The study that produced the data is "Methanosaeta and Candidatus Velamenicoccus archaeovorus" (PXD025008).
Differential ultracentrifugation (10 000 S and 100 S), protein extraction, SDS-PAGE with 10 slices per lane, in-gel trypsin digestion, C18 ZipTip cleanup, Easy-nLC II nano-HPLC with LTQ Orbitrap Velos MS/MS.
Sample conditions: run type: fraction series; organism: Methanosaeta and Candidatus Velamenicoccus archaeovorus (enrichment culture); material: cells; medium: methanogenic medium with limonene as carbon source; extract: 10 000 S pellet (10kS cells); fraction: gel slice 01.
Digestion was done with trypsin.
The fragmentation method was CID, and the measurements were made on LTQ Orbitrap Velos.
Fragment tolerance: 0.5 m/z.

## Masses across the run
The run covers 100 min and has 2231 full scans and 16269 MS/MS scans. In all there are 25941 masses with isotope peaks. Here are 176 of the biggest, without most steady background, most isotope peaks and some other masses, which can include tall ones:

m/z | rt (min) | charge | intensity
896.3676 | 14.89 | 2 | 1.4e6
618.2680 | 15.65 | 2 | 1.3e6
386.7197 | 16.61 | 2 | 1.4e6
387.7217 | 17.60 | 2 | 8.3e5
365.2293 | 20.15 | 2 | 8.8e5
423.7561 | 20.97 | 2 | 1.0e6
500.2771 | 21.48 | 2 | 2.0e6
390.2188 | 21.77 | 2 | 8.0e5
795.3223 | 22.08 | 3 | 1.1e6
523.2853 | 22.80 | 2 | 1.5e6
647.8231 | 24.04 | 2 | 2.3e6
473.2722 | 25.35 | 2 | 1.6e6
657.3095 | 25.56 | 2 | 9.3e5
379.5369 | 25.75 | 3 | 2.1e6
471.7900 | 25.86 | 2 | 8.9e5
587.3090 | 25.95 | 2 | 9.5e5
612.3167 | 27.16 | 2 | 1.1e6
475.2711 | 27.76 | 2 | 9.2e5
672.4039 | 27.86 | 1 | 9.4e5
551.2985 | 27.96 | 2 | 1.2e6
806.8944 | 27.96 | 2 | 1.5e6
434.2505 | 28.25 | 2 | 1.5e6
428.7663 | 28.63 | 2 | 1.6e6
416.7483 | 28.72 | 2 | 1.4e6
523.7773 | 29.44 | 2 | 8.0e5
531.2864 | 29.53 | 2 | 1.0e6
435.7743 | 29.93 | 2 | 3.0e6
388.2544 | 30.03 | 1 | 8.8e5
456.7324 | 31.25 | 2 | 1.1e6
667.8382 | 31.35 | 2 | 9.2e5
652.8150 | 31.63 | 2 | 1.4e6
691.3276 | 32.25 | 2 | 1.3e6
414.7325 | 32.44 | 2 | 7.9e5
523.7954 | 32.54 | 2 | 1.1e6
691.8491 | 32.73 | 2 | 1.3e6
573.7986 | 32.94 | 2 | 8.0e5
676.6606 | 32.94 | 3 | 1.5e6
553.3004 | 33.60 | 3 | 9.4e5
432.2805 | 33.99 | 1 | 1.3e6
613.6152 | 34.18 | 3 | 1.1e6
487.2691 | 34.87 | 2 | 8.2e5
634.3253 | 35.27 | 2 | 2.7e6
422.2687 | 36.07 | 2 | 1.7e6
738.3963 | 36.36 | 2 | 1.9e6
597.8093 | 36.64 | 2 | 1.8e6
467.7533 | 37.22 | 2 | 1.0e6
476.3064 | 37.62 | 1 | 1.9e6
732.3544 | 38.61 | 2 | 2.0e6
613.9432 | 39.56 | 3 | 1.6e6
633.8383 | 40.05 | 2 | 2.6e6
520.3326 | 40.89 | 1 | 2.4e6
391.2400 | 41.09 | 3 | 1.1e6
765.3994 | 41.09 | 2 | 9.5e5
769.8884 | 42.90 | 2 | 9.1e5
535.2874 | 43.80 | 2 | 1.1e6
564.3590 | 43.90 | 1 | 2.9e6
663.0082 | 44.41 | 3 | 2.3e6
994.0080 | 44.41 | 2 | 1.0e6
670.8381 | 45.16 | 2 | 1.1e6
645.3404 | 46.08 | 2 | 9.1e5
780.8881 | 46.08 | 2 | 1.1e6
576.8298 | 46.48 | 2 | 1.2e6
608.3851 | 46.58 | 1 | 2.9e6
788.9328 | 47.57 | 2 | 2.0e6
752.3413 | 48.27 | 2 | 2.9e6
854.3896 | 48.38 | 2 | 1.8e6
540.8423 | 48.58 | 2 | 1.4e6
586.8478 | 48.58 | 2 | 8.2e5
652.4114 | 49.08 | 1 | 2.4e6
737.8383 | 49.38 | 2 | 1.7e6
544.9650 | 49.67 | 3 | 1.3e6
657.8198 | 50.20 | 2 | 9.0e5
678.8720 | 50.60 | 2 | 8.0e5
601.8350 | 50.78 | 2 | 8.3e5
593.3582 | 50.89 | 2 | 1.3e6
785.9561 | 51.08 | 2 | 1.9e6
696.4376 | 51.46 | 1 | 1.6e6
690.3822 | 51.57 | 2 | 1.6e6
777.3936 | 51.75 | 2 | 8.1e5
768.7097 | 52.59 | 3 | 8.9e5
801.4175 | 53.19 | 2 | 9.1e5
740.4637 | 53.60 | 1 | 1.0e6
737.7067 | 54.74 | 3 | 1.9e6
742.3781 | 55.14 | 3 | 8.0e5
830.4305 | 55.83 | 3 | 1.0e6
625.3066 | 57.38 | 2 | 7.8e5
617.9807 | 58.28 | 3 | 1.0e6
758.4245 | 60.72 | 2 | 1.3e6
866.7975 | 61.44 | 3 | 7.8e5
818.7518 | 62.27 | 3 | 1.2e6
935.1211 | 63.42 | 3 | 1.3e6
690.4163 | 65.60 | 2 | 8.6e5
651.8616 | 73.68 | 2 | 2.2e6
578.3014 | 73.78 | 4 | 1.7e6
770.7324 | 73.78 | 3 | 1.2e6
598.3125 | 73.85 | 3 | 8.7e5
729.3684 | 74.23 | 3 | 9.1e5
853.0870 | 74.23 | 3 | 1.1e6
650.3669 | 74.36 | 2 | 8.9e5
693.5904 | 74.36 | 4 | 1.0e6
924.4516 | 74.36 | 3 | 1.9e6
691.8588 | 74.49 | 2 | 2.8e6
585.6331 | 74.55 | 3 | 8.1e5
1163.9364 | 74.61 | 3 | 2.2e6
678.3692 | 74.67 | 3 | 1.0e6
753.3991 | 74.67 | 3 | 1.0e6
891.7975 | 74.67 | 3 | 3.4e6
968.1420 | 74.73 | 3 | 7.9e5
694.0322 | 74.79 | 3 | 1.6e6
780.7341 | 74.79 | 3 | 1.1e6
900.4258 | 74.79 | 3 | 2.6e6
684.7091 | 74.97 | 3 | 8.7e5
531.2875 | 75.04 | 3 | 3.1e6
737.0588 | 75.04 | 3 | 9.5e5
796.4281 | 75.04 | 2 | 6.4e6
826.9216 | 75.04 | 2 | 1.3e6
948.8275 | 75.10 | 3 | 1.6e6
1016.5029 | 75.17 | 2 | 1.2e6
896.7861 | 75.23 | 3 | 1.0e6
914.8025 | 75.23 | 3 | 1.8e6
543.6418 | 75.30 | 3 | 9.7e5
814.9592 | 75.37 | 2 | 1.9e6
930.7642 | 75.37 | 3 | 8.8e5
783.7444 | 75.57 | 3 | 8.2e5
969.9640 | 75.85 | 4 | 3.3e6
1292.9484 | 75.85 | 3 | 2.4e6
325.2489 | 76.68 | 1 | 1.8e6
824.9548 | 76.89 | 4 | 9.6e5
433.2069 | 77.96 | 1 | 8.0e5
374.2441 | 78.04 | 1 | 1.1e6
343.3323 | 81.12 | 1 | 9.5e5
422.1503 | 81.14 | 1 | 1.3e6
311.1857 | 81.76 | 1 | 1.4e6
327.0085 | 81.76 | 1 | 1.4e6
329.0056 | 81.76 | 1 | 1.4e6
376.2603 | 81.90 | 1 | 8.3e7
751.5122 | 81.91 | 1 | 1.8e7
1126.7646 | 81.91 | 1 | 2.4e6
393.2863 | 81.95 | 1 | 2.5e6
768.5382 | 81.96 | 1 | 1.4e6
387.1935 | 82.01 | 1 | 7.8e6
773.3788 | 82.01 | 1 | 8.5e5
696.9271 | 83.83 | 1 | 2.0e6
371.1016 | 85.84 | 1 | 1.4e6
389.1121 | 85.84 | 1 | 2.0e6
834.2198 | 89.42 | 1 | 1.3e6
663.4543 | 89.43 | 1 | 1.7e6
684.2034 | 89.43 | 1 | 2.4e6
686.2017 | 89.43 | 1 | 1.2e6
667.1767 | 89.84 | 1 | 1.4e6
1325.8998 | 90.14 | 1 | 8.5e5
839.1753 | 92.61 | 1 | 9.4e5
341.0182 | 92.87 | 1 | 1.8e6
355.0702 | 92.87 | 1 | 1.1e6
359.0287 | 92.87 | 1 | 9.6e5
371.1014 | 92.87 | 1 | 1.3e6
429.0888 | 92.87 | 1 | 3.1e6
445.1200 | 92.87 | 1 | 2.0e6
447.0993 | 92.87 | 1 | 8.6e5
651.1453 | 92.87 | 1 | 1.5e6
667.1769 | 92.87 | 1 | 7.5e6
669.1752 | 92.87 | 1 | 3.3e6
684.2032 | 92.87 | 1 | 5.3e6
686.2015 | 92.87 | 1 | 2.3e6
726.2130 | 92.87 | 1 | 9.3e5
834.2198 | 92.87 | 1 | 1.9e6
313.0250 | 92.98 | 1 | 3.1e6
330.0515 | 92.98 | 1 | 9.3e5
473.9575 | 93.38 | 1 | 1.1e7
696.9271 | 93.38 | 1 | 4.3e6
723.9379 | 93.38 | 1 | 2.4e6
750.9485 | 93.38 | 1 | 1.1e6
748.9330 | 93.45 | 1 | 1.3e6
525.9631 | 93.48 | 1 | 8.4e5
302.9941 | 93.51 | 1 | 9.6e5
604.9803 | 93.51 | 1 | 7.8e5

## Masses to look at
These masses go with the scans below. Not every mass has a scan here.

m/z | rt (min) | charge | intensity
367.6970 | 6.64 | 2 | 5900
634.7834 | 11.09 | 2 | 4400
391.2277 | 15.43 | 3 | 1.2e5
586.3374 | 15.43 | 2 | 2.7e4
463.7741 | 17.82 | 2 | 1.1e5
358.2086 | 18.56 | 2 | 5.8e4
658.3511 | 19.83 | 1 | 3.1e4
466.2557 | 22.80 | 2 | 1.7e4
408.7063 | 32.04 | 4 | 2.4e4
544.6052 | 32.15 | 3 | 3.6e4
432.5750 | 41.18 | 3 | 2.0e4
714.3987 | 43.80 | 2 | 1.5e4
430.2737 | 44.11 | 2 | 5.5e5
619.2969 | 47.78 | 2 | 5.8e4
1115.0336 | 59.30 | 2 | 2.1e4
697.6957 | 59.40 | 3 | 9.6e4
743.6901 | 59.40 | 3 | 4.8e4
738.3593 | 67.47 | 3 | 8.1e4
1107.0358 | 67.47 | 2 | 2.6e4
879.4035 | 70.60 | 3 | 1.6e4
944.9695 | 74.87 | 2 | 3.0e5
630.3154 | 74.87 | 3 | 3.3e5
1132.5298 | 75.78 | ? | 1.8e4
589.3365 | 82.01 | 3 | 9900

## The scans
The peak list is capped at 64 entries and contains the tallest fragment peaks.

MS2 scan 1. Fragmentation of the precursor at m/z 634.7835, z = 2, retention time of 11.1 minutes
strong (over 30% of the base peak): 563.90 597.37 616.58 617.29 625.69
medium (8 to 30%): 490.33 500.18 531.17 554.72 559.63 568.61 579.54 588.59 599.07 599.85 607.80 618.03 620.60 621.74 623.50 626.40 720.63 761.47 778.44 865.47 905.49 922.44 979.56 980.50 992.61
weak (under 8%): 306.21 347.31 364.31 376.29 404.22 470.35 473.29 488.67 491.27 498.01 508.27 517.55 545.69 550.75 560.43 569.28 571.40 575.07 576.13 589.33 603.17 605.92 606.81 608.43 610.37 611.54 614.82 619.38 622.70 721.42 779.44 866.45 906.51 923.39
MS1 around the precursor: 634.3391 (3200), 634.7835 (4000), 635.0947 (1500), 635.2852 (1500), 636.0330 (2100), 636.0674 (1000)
Peptide matches:
1. AAFGGSGGRGSSSGGG: 0.99
Ions assigned:
563.90  y14^2
625.69  parent-18^2
597.37  b15^2
979.56  y13
778.44  y10
865.47  y11
922.44  y12
905.49  b11
761.47  b9
490.33  y13^2 or y7-18
992.61  b12
980.50  y13 13C
779.44  y10 13C
508.27  y7
923.39  y12 13C
364.31  y5
473.29  b6-18
404.22  b5
866.45  y11 13C
906.51  b11 13C
347.31  b4
376.29  a5

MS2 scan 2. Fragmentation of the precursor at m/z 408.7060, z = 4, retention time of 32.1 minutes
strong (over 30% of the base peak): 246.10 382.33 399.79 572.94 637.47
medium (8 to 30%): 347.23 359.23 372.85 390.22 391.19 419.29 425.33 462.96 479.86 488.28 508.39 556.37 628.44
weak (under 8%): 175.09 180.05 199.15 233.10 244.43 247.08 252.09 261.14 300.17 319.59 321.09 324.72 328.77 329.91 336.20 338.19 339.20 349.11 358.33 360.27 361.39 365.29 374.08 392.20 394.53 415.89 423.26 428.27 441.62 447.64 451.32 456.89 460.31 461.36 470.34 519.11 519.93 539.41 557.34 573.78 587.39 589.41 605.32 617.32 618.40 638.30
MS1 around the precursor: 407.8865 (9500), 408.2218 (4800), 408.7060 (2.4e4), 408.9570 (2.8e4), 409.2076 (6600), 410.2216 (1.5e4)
Peptide matches:
1. YSHDKVDIGEELAR: 0.98
Ions assigned:
637.47  b11^2
572.94  b10^2
246.10  y2
382.33  b10^3
359.23  y3
425.33  b11^3
556.37  y10-18^2
508.39  b9^2
628.44  b11-18^2
488.28  y4
462.96  b12^3
479.86  b8^2
175.09  y1
617.32  y5

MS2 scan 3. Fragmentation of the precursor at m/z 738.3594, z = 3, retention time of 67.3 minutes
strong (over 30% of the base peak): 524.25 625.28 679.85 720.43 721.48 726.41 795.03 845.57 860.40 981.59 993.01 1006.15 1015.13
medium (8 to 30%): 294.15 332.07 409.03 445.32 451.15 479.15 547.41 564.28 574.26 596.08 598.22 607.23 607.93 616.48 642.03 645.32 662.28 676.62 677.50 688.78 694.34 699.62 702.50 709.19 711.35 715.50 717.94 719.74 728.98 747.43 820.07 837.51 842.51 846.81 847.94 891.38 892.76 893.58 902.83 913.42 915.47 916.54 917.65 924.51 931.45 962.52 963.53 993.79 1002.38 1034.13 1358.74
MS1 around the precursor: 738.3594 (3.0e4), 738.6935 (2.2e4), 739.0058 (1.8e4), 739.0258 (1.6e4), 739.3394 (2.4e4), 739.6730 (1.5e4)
Peptide matches:
1. ALSGSEAMIAATEGSVITDDFK: 0.99
Ions assigned:
845.57  b18^2
1006.15  y20-18^2
1015.13  y20^2
625.28  y5
860.40  b9
795.03  b17^2
981.59  y9
679.85  b15-18^2
524.25  y4
294.15  y2
607.93  b13-18^2
1034.13  b21^2
1002.38  b11
931.45  b10
837.51  y7
924.51  y8
688.78  b15^2
913.42  b10-18
747.43  b8
645.32  b14^2
607.23  y5-18
642.03  y12^2

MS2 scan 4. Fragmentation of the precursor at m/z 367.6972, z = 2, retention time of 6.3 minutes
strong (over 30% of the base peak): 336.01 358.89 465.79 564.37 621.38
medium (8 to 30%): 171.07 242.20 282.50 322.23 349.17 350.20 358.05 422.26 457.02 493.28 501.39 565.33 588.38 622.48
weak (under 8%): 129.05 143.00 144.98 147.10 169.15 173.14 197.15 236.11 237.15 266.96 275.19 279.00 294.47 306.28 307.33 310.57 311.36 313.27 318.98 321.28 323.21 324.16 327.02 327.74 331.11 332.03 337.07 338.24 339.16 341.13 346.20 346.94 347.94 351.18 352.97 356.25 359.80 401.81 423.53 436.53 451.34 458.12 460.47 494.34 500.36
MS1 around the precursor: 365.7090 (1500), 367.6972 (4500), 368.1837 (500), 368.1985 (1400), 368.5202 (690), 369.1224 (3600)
Peptide matches:
1. LGAAM(ox)GAK: 0.90
Ions assigned:
621.38  y7
564.37  y6
358.89  parent-18^2
171.07  b2
493.28  y5
622.48  y7 13C
565.33  y6 13C
422.26  y4
588.38  b7
242.20  b3
494.34  y5 13C
313.27  b4
275.19  y3
147.10  y1

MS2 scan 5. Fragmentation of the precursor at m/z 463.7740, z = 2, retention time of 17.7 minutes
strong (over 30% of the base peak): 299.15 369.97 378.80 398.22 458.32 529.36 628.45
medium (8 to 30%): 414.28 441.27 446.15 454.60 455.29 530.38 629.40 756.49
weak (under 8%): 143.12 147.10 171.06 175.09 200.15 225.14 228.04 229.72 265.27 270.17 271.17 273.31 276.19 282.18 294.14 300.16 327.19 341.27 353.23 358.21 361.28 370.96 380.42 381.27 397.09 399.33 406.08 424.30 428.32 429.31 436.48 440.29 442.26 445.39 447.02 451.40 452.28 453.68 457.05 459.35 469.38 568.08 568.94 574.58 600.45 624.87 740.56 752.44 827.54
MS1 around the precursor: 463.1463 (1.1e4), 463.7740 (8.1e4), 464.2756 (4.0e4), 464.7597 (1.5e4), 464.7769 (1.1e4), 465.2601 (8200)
Peptide matches:
1. VAQVAPSVR: 0.99
Ions assigned:
378.80  y7^2
529.36  y5
628.45  y6
369.97  y7-18^2
458.32  y4
398.22  b4
299.15  b3
414.28  y8^2
629.40  y6 13C
530.38  y5 13C
756.49  y7
454.60  parent-18^2
441.27  y4-17
452.28  b5-17
171.06  b2
381.27  b4-17
440.29  y4-18
229.72  y4^2
175.09  y1
399.33  b4 13C
451.40  b5-18
459.35  y4 13C
282.18  b3-17
361.28  y3
442.26  y4-17 13C
469.38  b5
752.44  b8

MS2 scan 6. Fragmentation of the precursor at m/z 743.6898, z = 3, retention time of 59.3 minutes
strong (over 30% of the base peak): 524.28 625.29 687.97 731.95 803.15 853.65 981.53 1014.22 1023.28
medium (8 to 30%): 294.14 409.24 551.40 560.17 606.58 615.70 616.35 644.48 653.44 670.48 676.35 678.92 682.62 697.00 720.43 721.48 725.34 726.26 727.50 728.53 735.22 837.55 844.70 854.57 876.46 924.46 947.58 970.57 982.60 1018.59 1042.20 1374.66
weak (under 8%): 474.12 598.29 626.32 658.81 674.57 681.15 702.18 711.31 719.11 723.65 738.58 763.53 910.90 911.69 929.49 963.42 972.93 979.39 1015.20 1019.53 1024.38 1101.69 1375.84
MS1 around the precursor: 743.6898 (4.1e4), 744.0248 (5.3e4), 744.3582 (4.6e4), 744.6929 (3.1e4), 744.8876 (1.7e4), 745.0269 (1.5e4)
Relative to scan 3, this peptide measures about 15.99 Da heavier. Shared peaks include scan 3's y2, y4, y5, y7, y8 and y9. Moved by the same mass, divided by the ion's charge: scan 3's b8 to 763.53, b9 to 876.46, b10 to 947.58, b11 to 1018.59, b14^2 to 653.44.
Peptide matches:
1. ALSGSEAM(ox)IAATEGSVITDDFK: 0.99
Ions assigned:
853.65  b18^2
803.15  b17^2
625.29  y5
1014.22  y20-18^2
687.97  b15-18^2
981.53  y9
524.28  y4
1023.28  y20^2
551.40  b12-18^2
653.44  b14^2
1042.20  b21^2
616.35  b7
1018.59  b11
1374.66  b15-18
982.60  y9 13C
644.48  b14-18^2
697.00  b15^2
294.14  y2
837.55  y7
876.46  b9
720.43  y6-18
947.58  b10
606.58  y11^2
844.70  b18-18^2
924.46  y8
970.57  y19-18^2
560.17  b12^2
409.24  y3
1375.84  b15-18 13C
1019.53  b11 13C
963.42  y9-18
763.53  b8
929.49  b10-18
626.32  y5 13C
598.29  b7-18
979.39  y19^2
910.90  b19^2

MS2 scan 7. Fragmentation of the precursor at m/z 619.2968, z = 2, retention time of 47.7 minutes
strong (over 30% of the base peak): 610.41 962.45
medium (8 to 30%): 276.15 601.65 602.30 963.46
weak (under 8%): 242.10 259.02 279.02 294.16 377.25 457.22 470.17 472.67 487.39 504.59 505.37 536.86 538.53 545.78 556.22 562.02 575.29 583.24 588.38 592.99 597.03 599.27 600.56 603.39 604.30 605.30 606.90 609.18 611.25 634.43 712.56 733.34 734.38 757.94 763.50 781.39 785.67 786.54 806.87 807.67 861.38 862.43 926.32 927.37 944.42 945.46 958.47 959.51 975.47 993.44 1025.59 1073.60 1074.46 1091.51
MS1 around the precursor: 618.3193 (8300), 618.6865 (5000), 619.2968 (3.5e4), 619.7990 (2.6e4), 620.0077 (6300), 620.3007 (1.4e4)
Peptide matches:
1. FQTQEFYFK: 0.99
Ions assigned:
610.41  parent-18^2
962.45  y7
963.46  y7 13C
276.15  b2
861.38  y6
604.30  y4
457.22  y3
733.34  y5
259.02  b2-17
862.43  y6 13C
781.39  b6
536.86  y8-18^2
545.78  y8^2
294.16  y2
1091.51  b8
605.30  y4 13C
734.38  y5 13C

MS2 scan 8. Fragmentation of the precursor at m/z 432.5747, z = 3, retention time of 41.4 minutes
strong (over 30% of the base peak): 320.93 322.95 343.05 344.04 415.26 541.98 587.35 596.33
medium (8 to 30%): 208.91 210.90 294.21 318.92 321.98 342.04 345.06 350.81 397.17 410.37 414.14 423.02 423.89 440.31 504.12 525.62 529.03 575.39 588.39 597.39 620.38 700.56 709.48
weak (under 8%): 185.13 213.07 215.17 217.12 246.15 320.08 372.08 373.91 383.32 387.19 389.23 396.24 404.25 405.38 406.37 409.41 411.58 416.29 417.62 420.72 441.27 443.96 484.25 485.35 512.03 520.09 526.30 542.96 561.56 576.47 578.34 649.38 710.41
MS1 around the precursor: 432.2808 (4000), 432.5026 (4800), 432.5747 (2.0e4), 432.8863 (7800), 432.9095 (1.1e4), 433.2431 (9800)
Peptide matches:
1. (pyro)-QKAVGELFGHVK: 0.99
Ions assigned:
415.26  y7^2
587.35  y5
596.33  b6
294.21  b3-17 or y5^2
350.81  y6^2
709.48  b7
440.31  y4
529.03  y10^2
588.39  y5 13C
410.37  b4
597.39  b6 13C
575.39  b11^2
700.56  y6
443.96  y8^2
578.34  b6-18
441.27  y4 13C
246.15  y2
710.41  b7 13C
383.32  y3

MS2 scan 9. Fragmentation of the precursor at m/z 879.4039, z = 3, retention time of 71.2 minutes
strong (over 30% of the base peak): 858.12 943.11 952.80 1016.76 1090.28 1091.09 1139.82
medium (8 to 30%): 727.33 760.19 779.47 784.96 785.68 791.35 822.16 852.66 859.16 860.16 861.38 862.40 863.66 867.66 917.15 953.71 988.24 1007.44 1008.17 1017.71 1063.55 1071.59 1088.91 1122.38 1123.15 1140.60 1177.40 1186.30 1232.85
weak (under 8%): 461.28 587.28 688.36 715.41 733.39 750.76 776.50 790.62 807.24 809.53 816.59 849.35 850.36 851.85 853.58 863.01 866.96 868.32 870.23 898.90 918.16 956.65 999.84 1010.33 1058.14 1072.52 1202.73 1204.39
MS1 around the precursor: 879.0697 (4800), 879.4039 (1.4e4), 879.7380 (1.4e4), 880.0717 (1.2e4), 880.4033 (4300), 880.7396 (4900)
Peptide matches:
1. ATGEVM(ox)GAADTFEAAFFKAEDAAGSR: 0.90
Ions assigned:
1016.76  y20^2
1090.28  y21^2
952.80  y18^2
1139.82  y22^2
858.12  b17-18^2
917.15  y17^2
988.24  y19^2
822.16  y24^3
760.19  y22^3
1232.85  y24^2
1088.91  b21^2
733.39  b8
866.96  b17^2
461.28  y5
1204.39  y23^2
587.28  b6-18
688.36  y7-17

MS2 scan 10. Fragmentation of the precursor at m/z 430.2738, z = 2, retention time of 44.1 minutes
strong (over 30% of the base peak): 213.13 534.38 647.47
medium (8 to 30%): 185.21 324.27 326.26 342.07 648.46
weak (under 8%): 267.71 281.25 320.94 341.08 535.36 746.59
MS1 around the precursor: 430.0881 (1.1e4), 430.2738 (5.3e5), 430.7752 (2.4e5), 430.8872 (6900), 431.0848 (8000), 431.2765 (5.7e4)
Peptide matches:
1. IVLPYVR: 0.98
Ions assigned:
647.47  y5
534.38  y4
213.13  b2
324.27  y5^2
326.26  b3
185.21  a2
648.46  y5 13C
535.36  y4 13C
746.59  y6

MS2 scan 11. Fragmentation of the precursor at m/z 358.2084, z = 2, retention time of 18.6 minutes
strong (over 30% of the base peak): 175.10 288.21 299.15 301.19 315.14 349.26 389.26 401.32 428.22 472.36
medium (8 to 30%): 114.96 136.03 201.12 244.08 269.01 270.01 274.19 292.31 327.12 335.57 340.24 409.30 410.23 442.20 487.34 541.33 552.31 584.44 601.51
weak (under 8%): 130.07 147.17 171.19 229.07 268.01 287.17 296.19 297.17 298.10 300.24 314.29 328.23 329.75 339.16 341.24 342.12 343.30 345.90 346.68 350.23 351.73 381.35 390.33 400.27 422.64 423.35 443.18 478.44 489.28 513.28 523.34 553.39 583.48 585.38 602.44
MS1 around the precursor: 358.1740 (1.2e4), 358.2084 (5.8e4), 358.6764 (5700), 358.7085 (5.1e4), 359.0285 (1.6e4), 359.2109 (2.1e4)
Peptide matches:
1. GGEALIR: 0.99
Ions assigned:
472.36  y4
401.32  y3
349.26  parent-18^2
288.21  y2
428.22  b5
315.14  b4
301.19  y5^2
175.10  y1
244.08  b3
541.33  b6
601.51  y5
114.96  b2
400.27  a5
287.17  a4
602.44  y5 13C
513.28  a6
523.34  b6-18

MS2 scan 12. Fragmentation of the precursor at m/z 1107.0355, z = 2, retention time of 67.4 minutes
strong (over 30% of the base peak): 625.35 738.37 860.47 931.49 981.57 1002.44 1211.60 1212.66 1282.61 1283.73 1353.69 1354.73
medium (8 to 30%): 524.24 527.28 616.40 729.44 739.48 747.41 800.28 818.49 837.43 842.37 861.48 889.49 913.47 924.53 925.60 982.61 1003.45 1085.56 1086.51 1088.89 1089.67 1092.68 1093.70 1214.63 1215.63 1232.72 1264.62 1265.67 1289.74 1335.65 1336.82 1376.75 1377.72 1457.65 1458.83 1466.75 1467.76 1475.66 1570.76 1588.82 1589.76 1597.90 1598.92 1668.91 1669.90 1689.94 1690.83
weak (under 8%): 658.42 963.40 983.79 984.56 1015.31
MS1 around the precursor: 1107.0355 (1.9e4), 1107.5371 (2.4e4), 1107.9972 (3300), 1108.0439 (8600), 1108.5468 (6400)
The same neutral mass as scan 3, at another charge and at about the same time. Shared peaks include that scan's b10, b11, y4, y5, y7, y8, y9 and y20^2.
Peptide matches:
1. ALSGSEAMIAATEGSVITDDFK: 0.99
Ions assigned:
1353.69  y13
1282.61  y12
1211.60  y11
981.57  y9
1354.73  y13 13C
738.37  y6
1283.73  y12 13C
1212.66  y11 13C
625.35  y5
860.47  b9
931.49  b10
1002.44  b11
747.41  b8
1466.75  y14
982.61  y9 13C
924.53  y8
1588.82  b17
1457.65  b16-18
1214.63  b13-18
1085.56  b12-18
913.47  b10-18
1335.65  y13-18
1467.76  y14 13C
1215.63  b13-18 13C
1589.76  b17 13C
842.37  b9-18
1232.72  b13
1289.74  b14
925.60  y8 13C
1597.90  y15
837.43  y7
1458.83  b16-18 13C
1264.62  y12-18
1475.66  b16
1570.76  b17-18
739.48  y6 13C
729.44  b8-18
524.24  y4
1376.75  b15
861.48  b9 13C
616.40  b7
1690.83  b18 13C
527.28  b6-18
1598.92  y15 13C
1086.51  b12-18 13C
1336.82  y13-18 13C
1669.90  y16 13C
1003.45  b11 13C
1689.94  b18
1668.91  y16
984.56  b11-18
1015.31  y20^2
963.40  y9-18

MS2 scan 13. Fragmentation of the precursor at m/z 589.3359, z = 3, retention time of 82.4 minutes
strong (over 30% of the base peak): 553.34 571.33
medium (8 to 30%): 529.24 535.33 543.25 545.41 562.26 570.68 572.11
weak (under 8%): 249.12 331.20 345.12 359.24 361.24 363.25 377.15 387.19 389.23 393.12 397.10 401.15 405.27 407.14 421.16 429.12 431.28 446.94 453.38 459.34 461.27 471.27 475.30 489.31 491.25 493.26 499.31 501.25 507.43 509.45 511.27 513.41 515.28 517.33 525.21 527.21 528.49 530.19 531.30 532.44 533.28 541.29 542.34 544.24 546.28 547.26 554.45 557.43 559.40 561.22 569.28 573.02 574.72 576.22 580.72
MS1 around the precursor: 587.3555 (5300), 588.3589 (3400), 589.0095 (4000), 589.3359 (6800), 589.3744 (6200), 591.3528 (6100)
Peptide matches: unknown

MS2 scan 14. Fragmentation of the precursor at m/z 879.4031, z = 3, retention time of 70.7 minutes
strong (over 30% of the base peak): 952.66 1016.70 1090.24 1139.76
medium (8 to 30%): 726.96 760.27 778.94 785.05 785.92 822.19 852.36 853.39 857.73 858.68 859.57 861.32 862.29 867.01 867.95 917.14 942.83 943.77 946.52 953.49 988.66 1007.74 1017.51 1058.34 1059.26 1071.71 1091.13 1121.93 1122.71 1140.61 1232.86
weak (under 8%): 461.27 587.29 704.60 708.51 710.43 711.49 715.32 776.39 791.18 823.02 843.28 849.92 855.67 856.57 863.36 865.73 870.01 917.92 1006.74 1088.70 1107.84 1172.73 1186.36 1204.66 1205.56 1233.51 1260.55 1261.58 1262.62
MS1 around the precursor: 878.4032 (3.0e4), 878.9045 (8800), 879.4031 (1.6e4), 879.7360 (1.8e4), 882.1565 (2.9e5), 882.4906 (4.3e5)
Same precursor as scan 9. The peaks in common include scan 9's y17^2, y18^2, y20^2, y21^2, y22^2, y22^3, y24^2 and y24^3.
Peptide matches:
1. ATGEVM(ox)GAADTFEAAFFKAEDAAGSR: 0.90
Ions assigned:
1016.70  y20^2
1090.24  y21^2
952.66  y18^2
1139.76  y22^2
917.14  y17^2
760.27  y22^3
822.19  y24^3
1232.86  y24^2
867.01  b17^2
461.27  y5
715.32  b8-18
776.39  y8
587.29  b6-18
1088.70  b21^2

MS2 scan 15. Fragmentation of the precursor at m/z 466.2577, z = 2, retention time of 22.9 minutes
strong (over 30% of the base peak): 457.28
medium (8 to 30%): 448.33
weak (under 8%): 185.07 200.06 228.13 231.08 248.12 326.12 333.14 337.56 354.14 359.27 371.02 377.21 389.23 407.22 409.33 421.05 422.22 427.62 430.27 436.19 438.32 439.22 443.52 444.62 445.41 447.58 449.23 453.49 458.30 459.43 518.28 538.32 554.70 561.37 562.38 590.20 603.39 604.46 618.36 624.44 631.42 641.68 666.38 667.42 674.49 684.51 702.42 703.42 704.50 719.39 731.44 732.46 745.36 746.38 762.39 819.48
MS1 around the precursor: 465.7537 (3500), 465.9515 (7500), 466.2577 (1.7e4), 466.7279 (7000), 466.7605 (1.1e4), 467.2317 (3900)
Peptide matches:
1. QELLAETK: 0.98
Ions assigned:
457.28  parent-18^2
448.33  y4
377.21  y3
354.14  b3-17
538.32  b5-17
561.37  y5
449.23  y4 13C
248.12  y2
674.49  y6
562.38  y5 13C

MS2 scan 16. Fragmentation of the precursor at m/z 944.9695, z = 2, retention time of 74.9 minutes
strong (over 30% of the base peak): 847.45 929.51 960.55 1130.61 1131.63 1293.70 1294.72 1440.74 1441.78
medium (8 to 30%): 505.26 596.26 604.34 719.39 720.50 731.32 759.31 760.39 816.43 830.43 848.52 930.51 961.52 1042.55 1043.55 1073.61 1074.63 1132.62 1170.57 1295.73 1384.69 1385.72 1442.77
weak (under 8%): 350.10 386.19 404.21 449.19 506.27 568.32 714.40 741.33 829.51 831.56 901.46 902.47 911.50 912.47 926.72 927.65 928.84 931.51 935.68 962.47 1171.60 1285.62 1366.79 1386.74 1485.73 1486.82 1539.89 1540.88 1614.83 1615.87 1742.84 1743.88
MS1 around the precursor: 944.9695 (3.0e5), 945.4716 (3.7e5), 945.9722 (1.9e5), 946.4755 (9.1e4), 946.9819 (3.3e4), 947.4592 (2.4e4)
Peptide matches:
1. YGEVFYGIIQDVTEQK: 0.99
Ions assigned:
1130.61  y10
960.55  y8
1131.63  y10 13C
1293.70  y11
847.45  y7
1440.74  y12
1294.72  y11 13C
929.51  b8
1441.78  y12 13C
961.52  y8 13C
719.39  y6
759.31  b6
505.26  y4
1042.55  b9
1384.69  b12
930.51  b8 13C
848.52  y7 13C
1170.57  b10
1073.61  y9
1043.55  b9 13C
1385.72  b12 13C
830.43  y7-17
1074.63  y9 13C
604.34  y5
760.39  b6 13C
596.26  b5
720.50  y6 13C
816.43  b7
731.32  a6
741.33  b6-18
449.19  b4
1285.62  b11
911.50  b8-18
1485.73  b13
350.10  b3
1614.83  b14
901.46  a8
386.19  y3-18
1171.60  b10 13C
506.27  y4 13C
1539.89  y13
568.32  a5
1486.82  b13 13C
831.56  y7-17 13C
404.21  y3
1540.88  y13 13C
1742.84  b15
829.51  y7-18
1615.87  b14 13C
1366.79  b12-18

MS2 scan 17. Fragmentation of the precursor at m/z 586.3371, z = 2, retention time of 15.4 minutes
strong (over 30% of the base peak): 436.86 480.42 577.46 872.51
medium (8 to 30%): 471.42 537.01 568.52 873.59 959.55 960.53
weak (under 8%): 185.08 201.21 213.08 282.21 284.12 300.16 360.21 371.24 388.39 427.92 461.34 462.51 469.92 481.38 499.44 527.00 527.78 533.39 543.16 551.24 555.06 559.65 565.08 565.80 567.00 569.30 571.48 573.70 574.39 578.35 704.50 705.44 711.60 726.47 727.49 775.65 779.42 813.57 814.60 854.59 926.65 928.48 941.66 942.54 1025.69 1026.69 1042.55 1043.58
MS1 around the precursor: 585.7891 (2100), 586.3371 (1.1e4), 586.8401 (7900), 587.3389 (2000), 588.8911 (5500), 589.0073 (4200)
Peptide matches:
1. VLSWNRVAAR: 0.85
Ions assigned:
480.42  y8^2
436.86  y7^2
577.46  parent-18^2
872.51  y7
959.55  y8
471.42  y8-18^2
537.01  y9^2
873.59  y7 13C
960.53  y8 13C
213.08  b2
185.08  a2
499.44  b9^2
926.65  b8

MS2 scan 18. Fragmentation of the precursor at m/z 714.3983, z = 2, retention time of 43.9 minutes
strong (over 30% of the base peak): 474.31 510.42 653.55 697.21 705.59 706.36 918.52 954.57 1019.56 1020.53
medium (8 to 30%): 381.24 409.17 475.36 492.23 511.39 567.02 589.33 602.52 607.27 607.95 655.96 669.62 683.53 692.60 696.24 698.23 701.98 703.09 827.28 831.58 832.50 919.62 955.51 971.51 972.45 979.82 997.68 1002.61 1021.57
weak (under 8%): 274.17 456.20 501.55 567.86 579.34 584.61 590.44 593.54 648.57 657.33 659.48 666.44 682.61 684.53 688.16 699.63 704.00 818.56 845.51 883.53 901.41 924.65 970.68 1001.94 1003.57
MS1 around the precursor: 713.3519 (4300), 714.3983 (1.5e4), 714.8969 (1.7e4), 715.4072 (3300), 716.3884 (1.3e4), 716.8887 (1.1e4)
Peptide matches: no reliable match

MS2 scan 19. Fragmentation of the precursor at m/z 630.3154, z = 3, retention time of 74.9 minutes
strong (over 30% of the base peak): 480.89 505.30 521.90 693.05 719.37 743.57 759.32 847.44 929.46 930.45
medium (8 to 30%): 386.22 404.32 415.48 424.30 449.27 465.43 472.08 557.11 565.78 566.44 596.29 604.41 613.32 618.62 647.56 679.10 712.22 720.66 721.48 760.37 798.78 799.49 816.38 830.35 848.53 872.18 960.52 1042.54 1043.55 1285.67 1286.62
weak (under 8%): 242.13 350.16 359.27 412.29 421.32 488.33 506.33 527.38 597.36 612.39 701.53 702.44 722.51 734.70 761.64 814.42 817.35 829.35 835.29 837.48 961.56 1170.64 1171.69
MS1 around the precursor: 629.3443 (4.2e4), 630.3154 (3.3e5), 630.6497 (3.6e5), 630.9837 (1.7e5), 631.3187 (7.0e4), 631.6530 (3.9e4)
Same neutral mass as scan 16, at another charge and at about the same time. Recurring here: that scan's b10, b11, y3, y4, y5, y6, y7 and y8.
Peptide matches:
1. YGEVFYGIIQDVTEQK: 0.99
Ions assigned:
929.46  b8
743.57  b13^2
719.37  y6
847.44  y7
505.30  y4
480.89  y8^2
759.32  b6
521.90  b9^2
930.45  b8 13C
693.05  b12^2
830.35  y7-17
424.30  y7^2
1042.54  b9
596.29  b5
404.32  y3
960.52  y8
848.53  y7 13C
604.41  y5
565.78  y10^2
816.38  b7
1285.67  b11
449.27  b4
647.56  y11^2
465.43  b8^2
760.37  b6 13C
386.22  y3-18
1043.55  b9 13C
872.18  b15^2
1286.62  b11 13C
829.35  y7-18
817.35  b7 13C
488.33  y4-17
350.16  b3
1170.64  b10
506.33  y4 13C
702.44  y6-17
961.56  y8 13C
421.32  a4
1171.69  b10 13C
597.36  b5 13C

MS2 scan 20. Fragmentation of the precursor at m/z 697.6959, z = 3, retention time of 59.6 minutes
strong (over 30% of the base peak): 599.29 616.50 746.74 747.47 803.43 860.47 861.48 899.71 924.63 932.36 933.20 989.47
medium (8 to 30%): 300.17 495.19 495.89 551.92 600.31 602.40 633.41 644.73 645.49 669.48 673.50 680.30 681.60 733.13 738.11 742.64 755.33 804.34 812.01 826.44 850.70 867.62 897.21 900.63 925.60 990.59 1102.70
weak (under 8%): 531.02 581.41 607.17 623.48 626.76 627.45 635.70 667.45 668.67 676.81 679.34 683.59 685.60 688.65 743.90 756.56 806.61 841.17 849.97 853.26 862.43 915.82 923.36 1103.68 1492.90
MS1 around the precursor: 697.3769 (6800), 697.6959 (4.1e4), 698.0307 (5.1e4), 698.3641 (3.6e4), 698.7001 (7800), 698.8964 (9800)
Peptide matches:
1. KLDELGVAYIEGGFPGSNPK: 0.99
Ions assigned:
599.29  y6 or b5
746.74  y15^2 or b14^2
989.47  y10
860.47  y9
924.63  b18^2
861.48  y9 13C
616.50  b11^2
803.43  y8
990.59  y10 13C
551.92  y11^2 or b10^2
644.73  b12^2
755.33  b7
804.34  y8 13C
673.50  b13^2
867.62  b17^2
738.11  b14-18^2 or y15-18^2
495.19  y10^2 or b9^2
1102.70  b10
300.17  b5^2 or y6^2
826.44  b8
633.41  y12^2
1103.68  b10 13C

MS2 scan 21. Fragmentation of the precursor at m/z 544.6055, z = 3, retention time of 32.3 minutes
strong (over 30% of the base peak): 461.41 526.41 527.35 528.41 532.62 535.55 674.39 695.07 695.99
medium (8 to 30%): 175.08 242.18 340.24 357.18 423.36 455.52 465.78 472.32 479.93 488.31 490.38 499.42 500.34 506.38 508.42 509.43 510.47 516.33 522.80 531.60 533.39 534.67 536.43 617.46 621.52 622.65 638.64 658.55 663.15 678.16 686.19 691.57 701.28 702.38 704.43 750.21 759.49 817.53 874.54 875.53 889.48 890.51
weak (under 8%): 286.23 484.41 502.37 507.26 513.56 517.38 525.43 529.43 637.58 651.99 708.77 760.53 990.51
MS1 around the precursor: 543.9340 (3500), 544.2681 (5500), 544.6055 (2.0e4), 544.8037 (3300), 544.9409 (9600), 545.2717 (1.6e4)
Same neutral mass as scan 2, in a different charge state and at about the same time. Recurring here: that scan's b8^2, b9^2, b11^2, y1, y4 and y5.
Peptide matches:
1. YSHDKVDIGEELAR: 0.90
Ions assigned:
461.41  y12^3
674.39  y6
691.57  y12^2
479.93  b8^2
617.46  y5
488.31  y4
423.36  b7^2
508.42  b9^2
175.08  y1
499.42  b9-18^2
637.58  b11^2

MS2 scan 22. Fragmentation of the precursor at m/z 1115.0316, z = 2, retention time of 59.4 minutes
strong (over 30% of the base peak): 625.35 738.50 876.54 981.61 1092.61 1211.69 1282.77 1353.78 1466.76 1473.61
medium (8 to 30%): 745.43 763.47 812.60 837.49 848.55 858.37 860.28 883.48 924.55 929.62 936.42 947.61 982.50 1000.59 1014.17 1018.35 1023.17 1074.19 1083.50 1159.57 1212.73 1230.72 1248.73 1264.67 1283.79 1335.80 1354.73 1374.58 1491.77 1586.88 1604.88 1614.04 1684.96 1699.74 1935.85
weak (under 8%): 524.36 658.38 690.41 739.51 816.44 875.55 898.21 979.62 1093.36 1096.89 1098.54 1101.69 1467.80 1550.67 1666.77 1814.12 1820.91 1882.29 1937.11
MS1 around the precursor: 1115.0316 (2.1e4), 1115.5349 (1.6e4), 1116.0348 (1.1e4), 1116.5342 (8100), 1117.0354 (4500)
Same neutral mass as scan 6, in a different charge state and at about the same time. Recurring here: scan 6's b10, y4, y5, y7, y8, y9, y19^2 and y20^2.
Peptide matches:
1. ALSGSEAM(ox)IAATEGSVITDDFK: 0.99
Ions assigned:
1353.78  y13
1282.77  y12
1211.69  y11
981.61  y9
738.50  y6
1466.76  y14
1092.61  y10-18
625.35  y5
876.54  b9
1614.04  y15
929.62  b10-18
1248.73  b13
924.55  y8
1335.80  y13-18
1023.17  y20^2
858.37  b9-18
745.43  b8-18
1264.67  y12-18
947.61  b10
1212.73  y11 13C
982.50  y9 13C
1604.88  b17
1684.96  y16
1230.72  b13-18
1491.77  b16
1000.59  b11-18
848.55  a9
1586.88  b17-18
1354.73  y13 13C
1014.17  y20-18^2
763.47  b8
837.49  y7
1283.79  y12 13C
1101.69  b12-18
979.62  y19^2
1820.91  b19
739.51  y6 13C
1814.12  y17
1467.80  y14 13C
524.36  y4

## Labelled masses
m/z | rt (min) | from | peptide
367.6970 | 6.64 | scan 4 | LGAAM(ox)GAK
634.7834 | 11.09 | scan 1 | AAFGGSGGRGSSSGGG
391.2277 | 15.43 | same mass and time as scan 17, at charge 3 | VLSWNRVAAR
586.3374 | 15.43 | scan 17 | VLSWNRVAAR
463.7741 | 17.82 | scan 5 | VAQVAPSVR
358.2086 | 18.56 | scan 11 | GGEALIR
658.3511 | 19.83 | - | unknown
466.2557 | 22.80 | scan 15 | QELLAETK
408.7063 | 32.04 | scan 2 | YSHDKVDIGEELAR
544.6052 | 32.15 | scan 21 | YSHDKVDIGEELAR
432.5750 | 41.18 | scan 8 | (pyro)-QKAVGELFGHVK
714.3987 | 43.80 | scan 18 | unknown
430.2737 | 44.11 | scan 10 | IVLPYVR
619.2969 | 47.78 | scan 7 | FQTQEFYFK
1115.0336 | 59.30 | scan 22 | ALSGSEAM(ox)IAATEGSVITDDFK
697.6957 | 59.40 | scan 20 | KLDELGVAYIEGGFPGSNPK
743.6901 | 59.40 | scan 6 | ALSGSEAM(ox)IAATEGSVITDDFK
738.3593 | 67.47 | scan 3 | ALSGSEAMIAATEGSVITDDFK
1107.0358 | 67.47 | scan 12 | ALSGSEAMIAATEGSVITDDFK
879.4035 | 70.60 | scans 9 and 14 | ATGEVM(ox)GAADTFEAAFFKAEDAAGSR
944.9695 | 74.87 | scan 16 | YGEVFYGIIQDVTEQK
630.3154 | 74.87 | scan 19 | YGEVFYGIIQDVTEQK
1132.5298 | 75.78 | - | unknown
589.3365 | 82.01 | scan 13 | unknown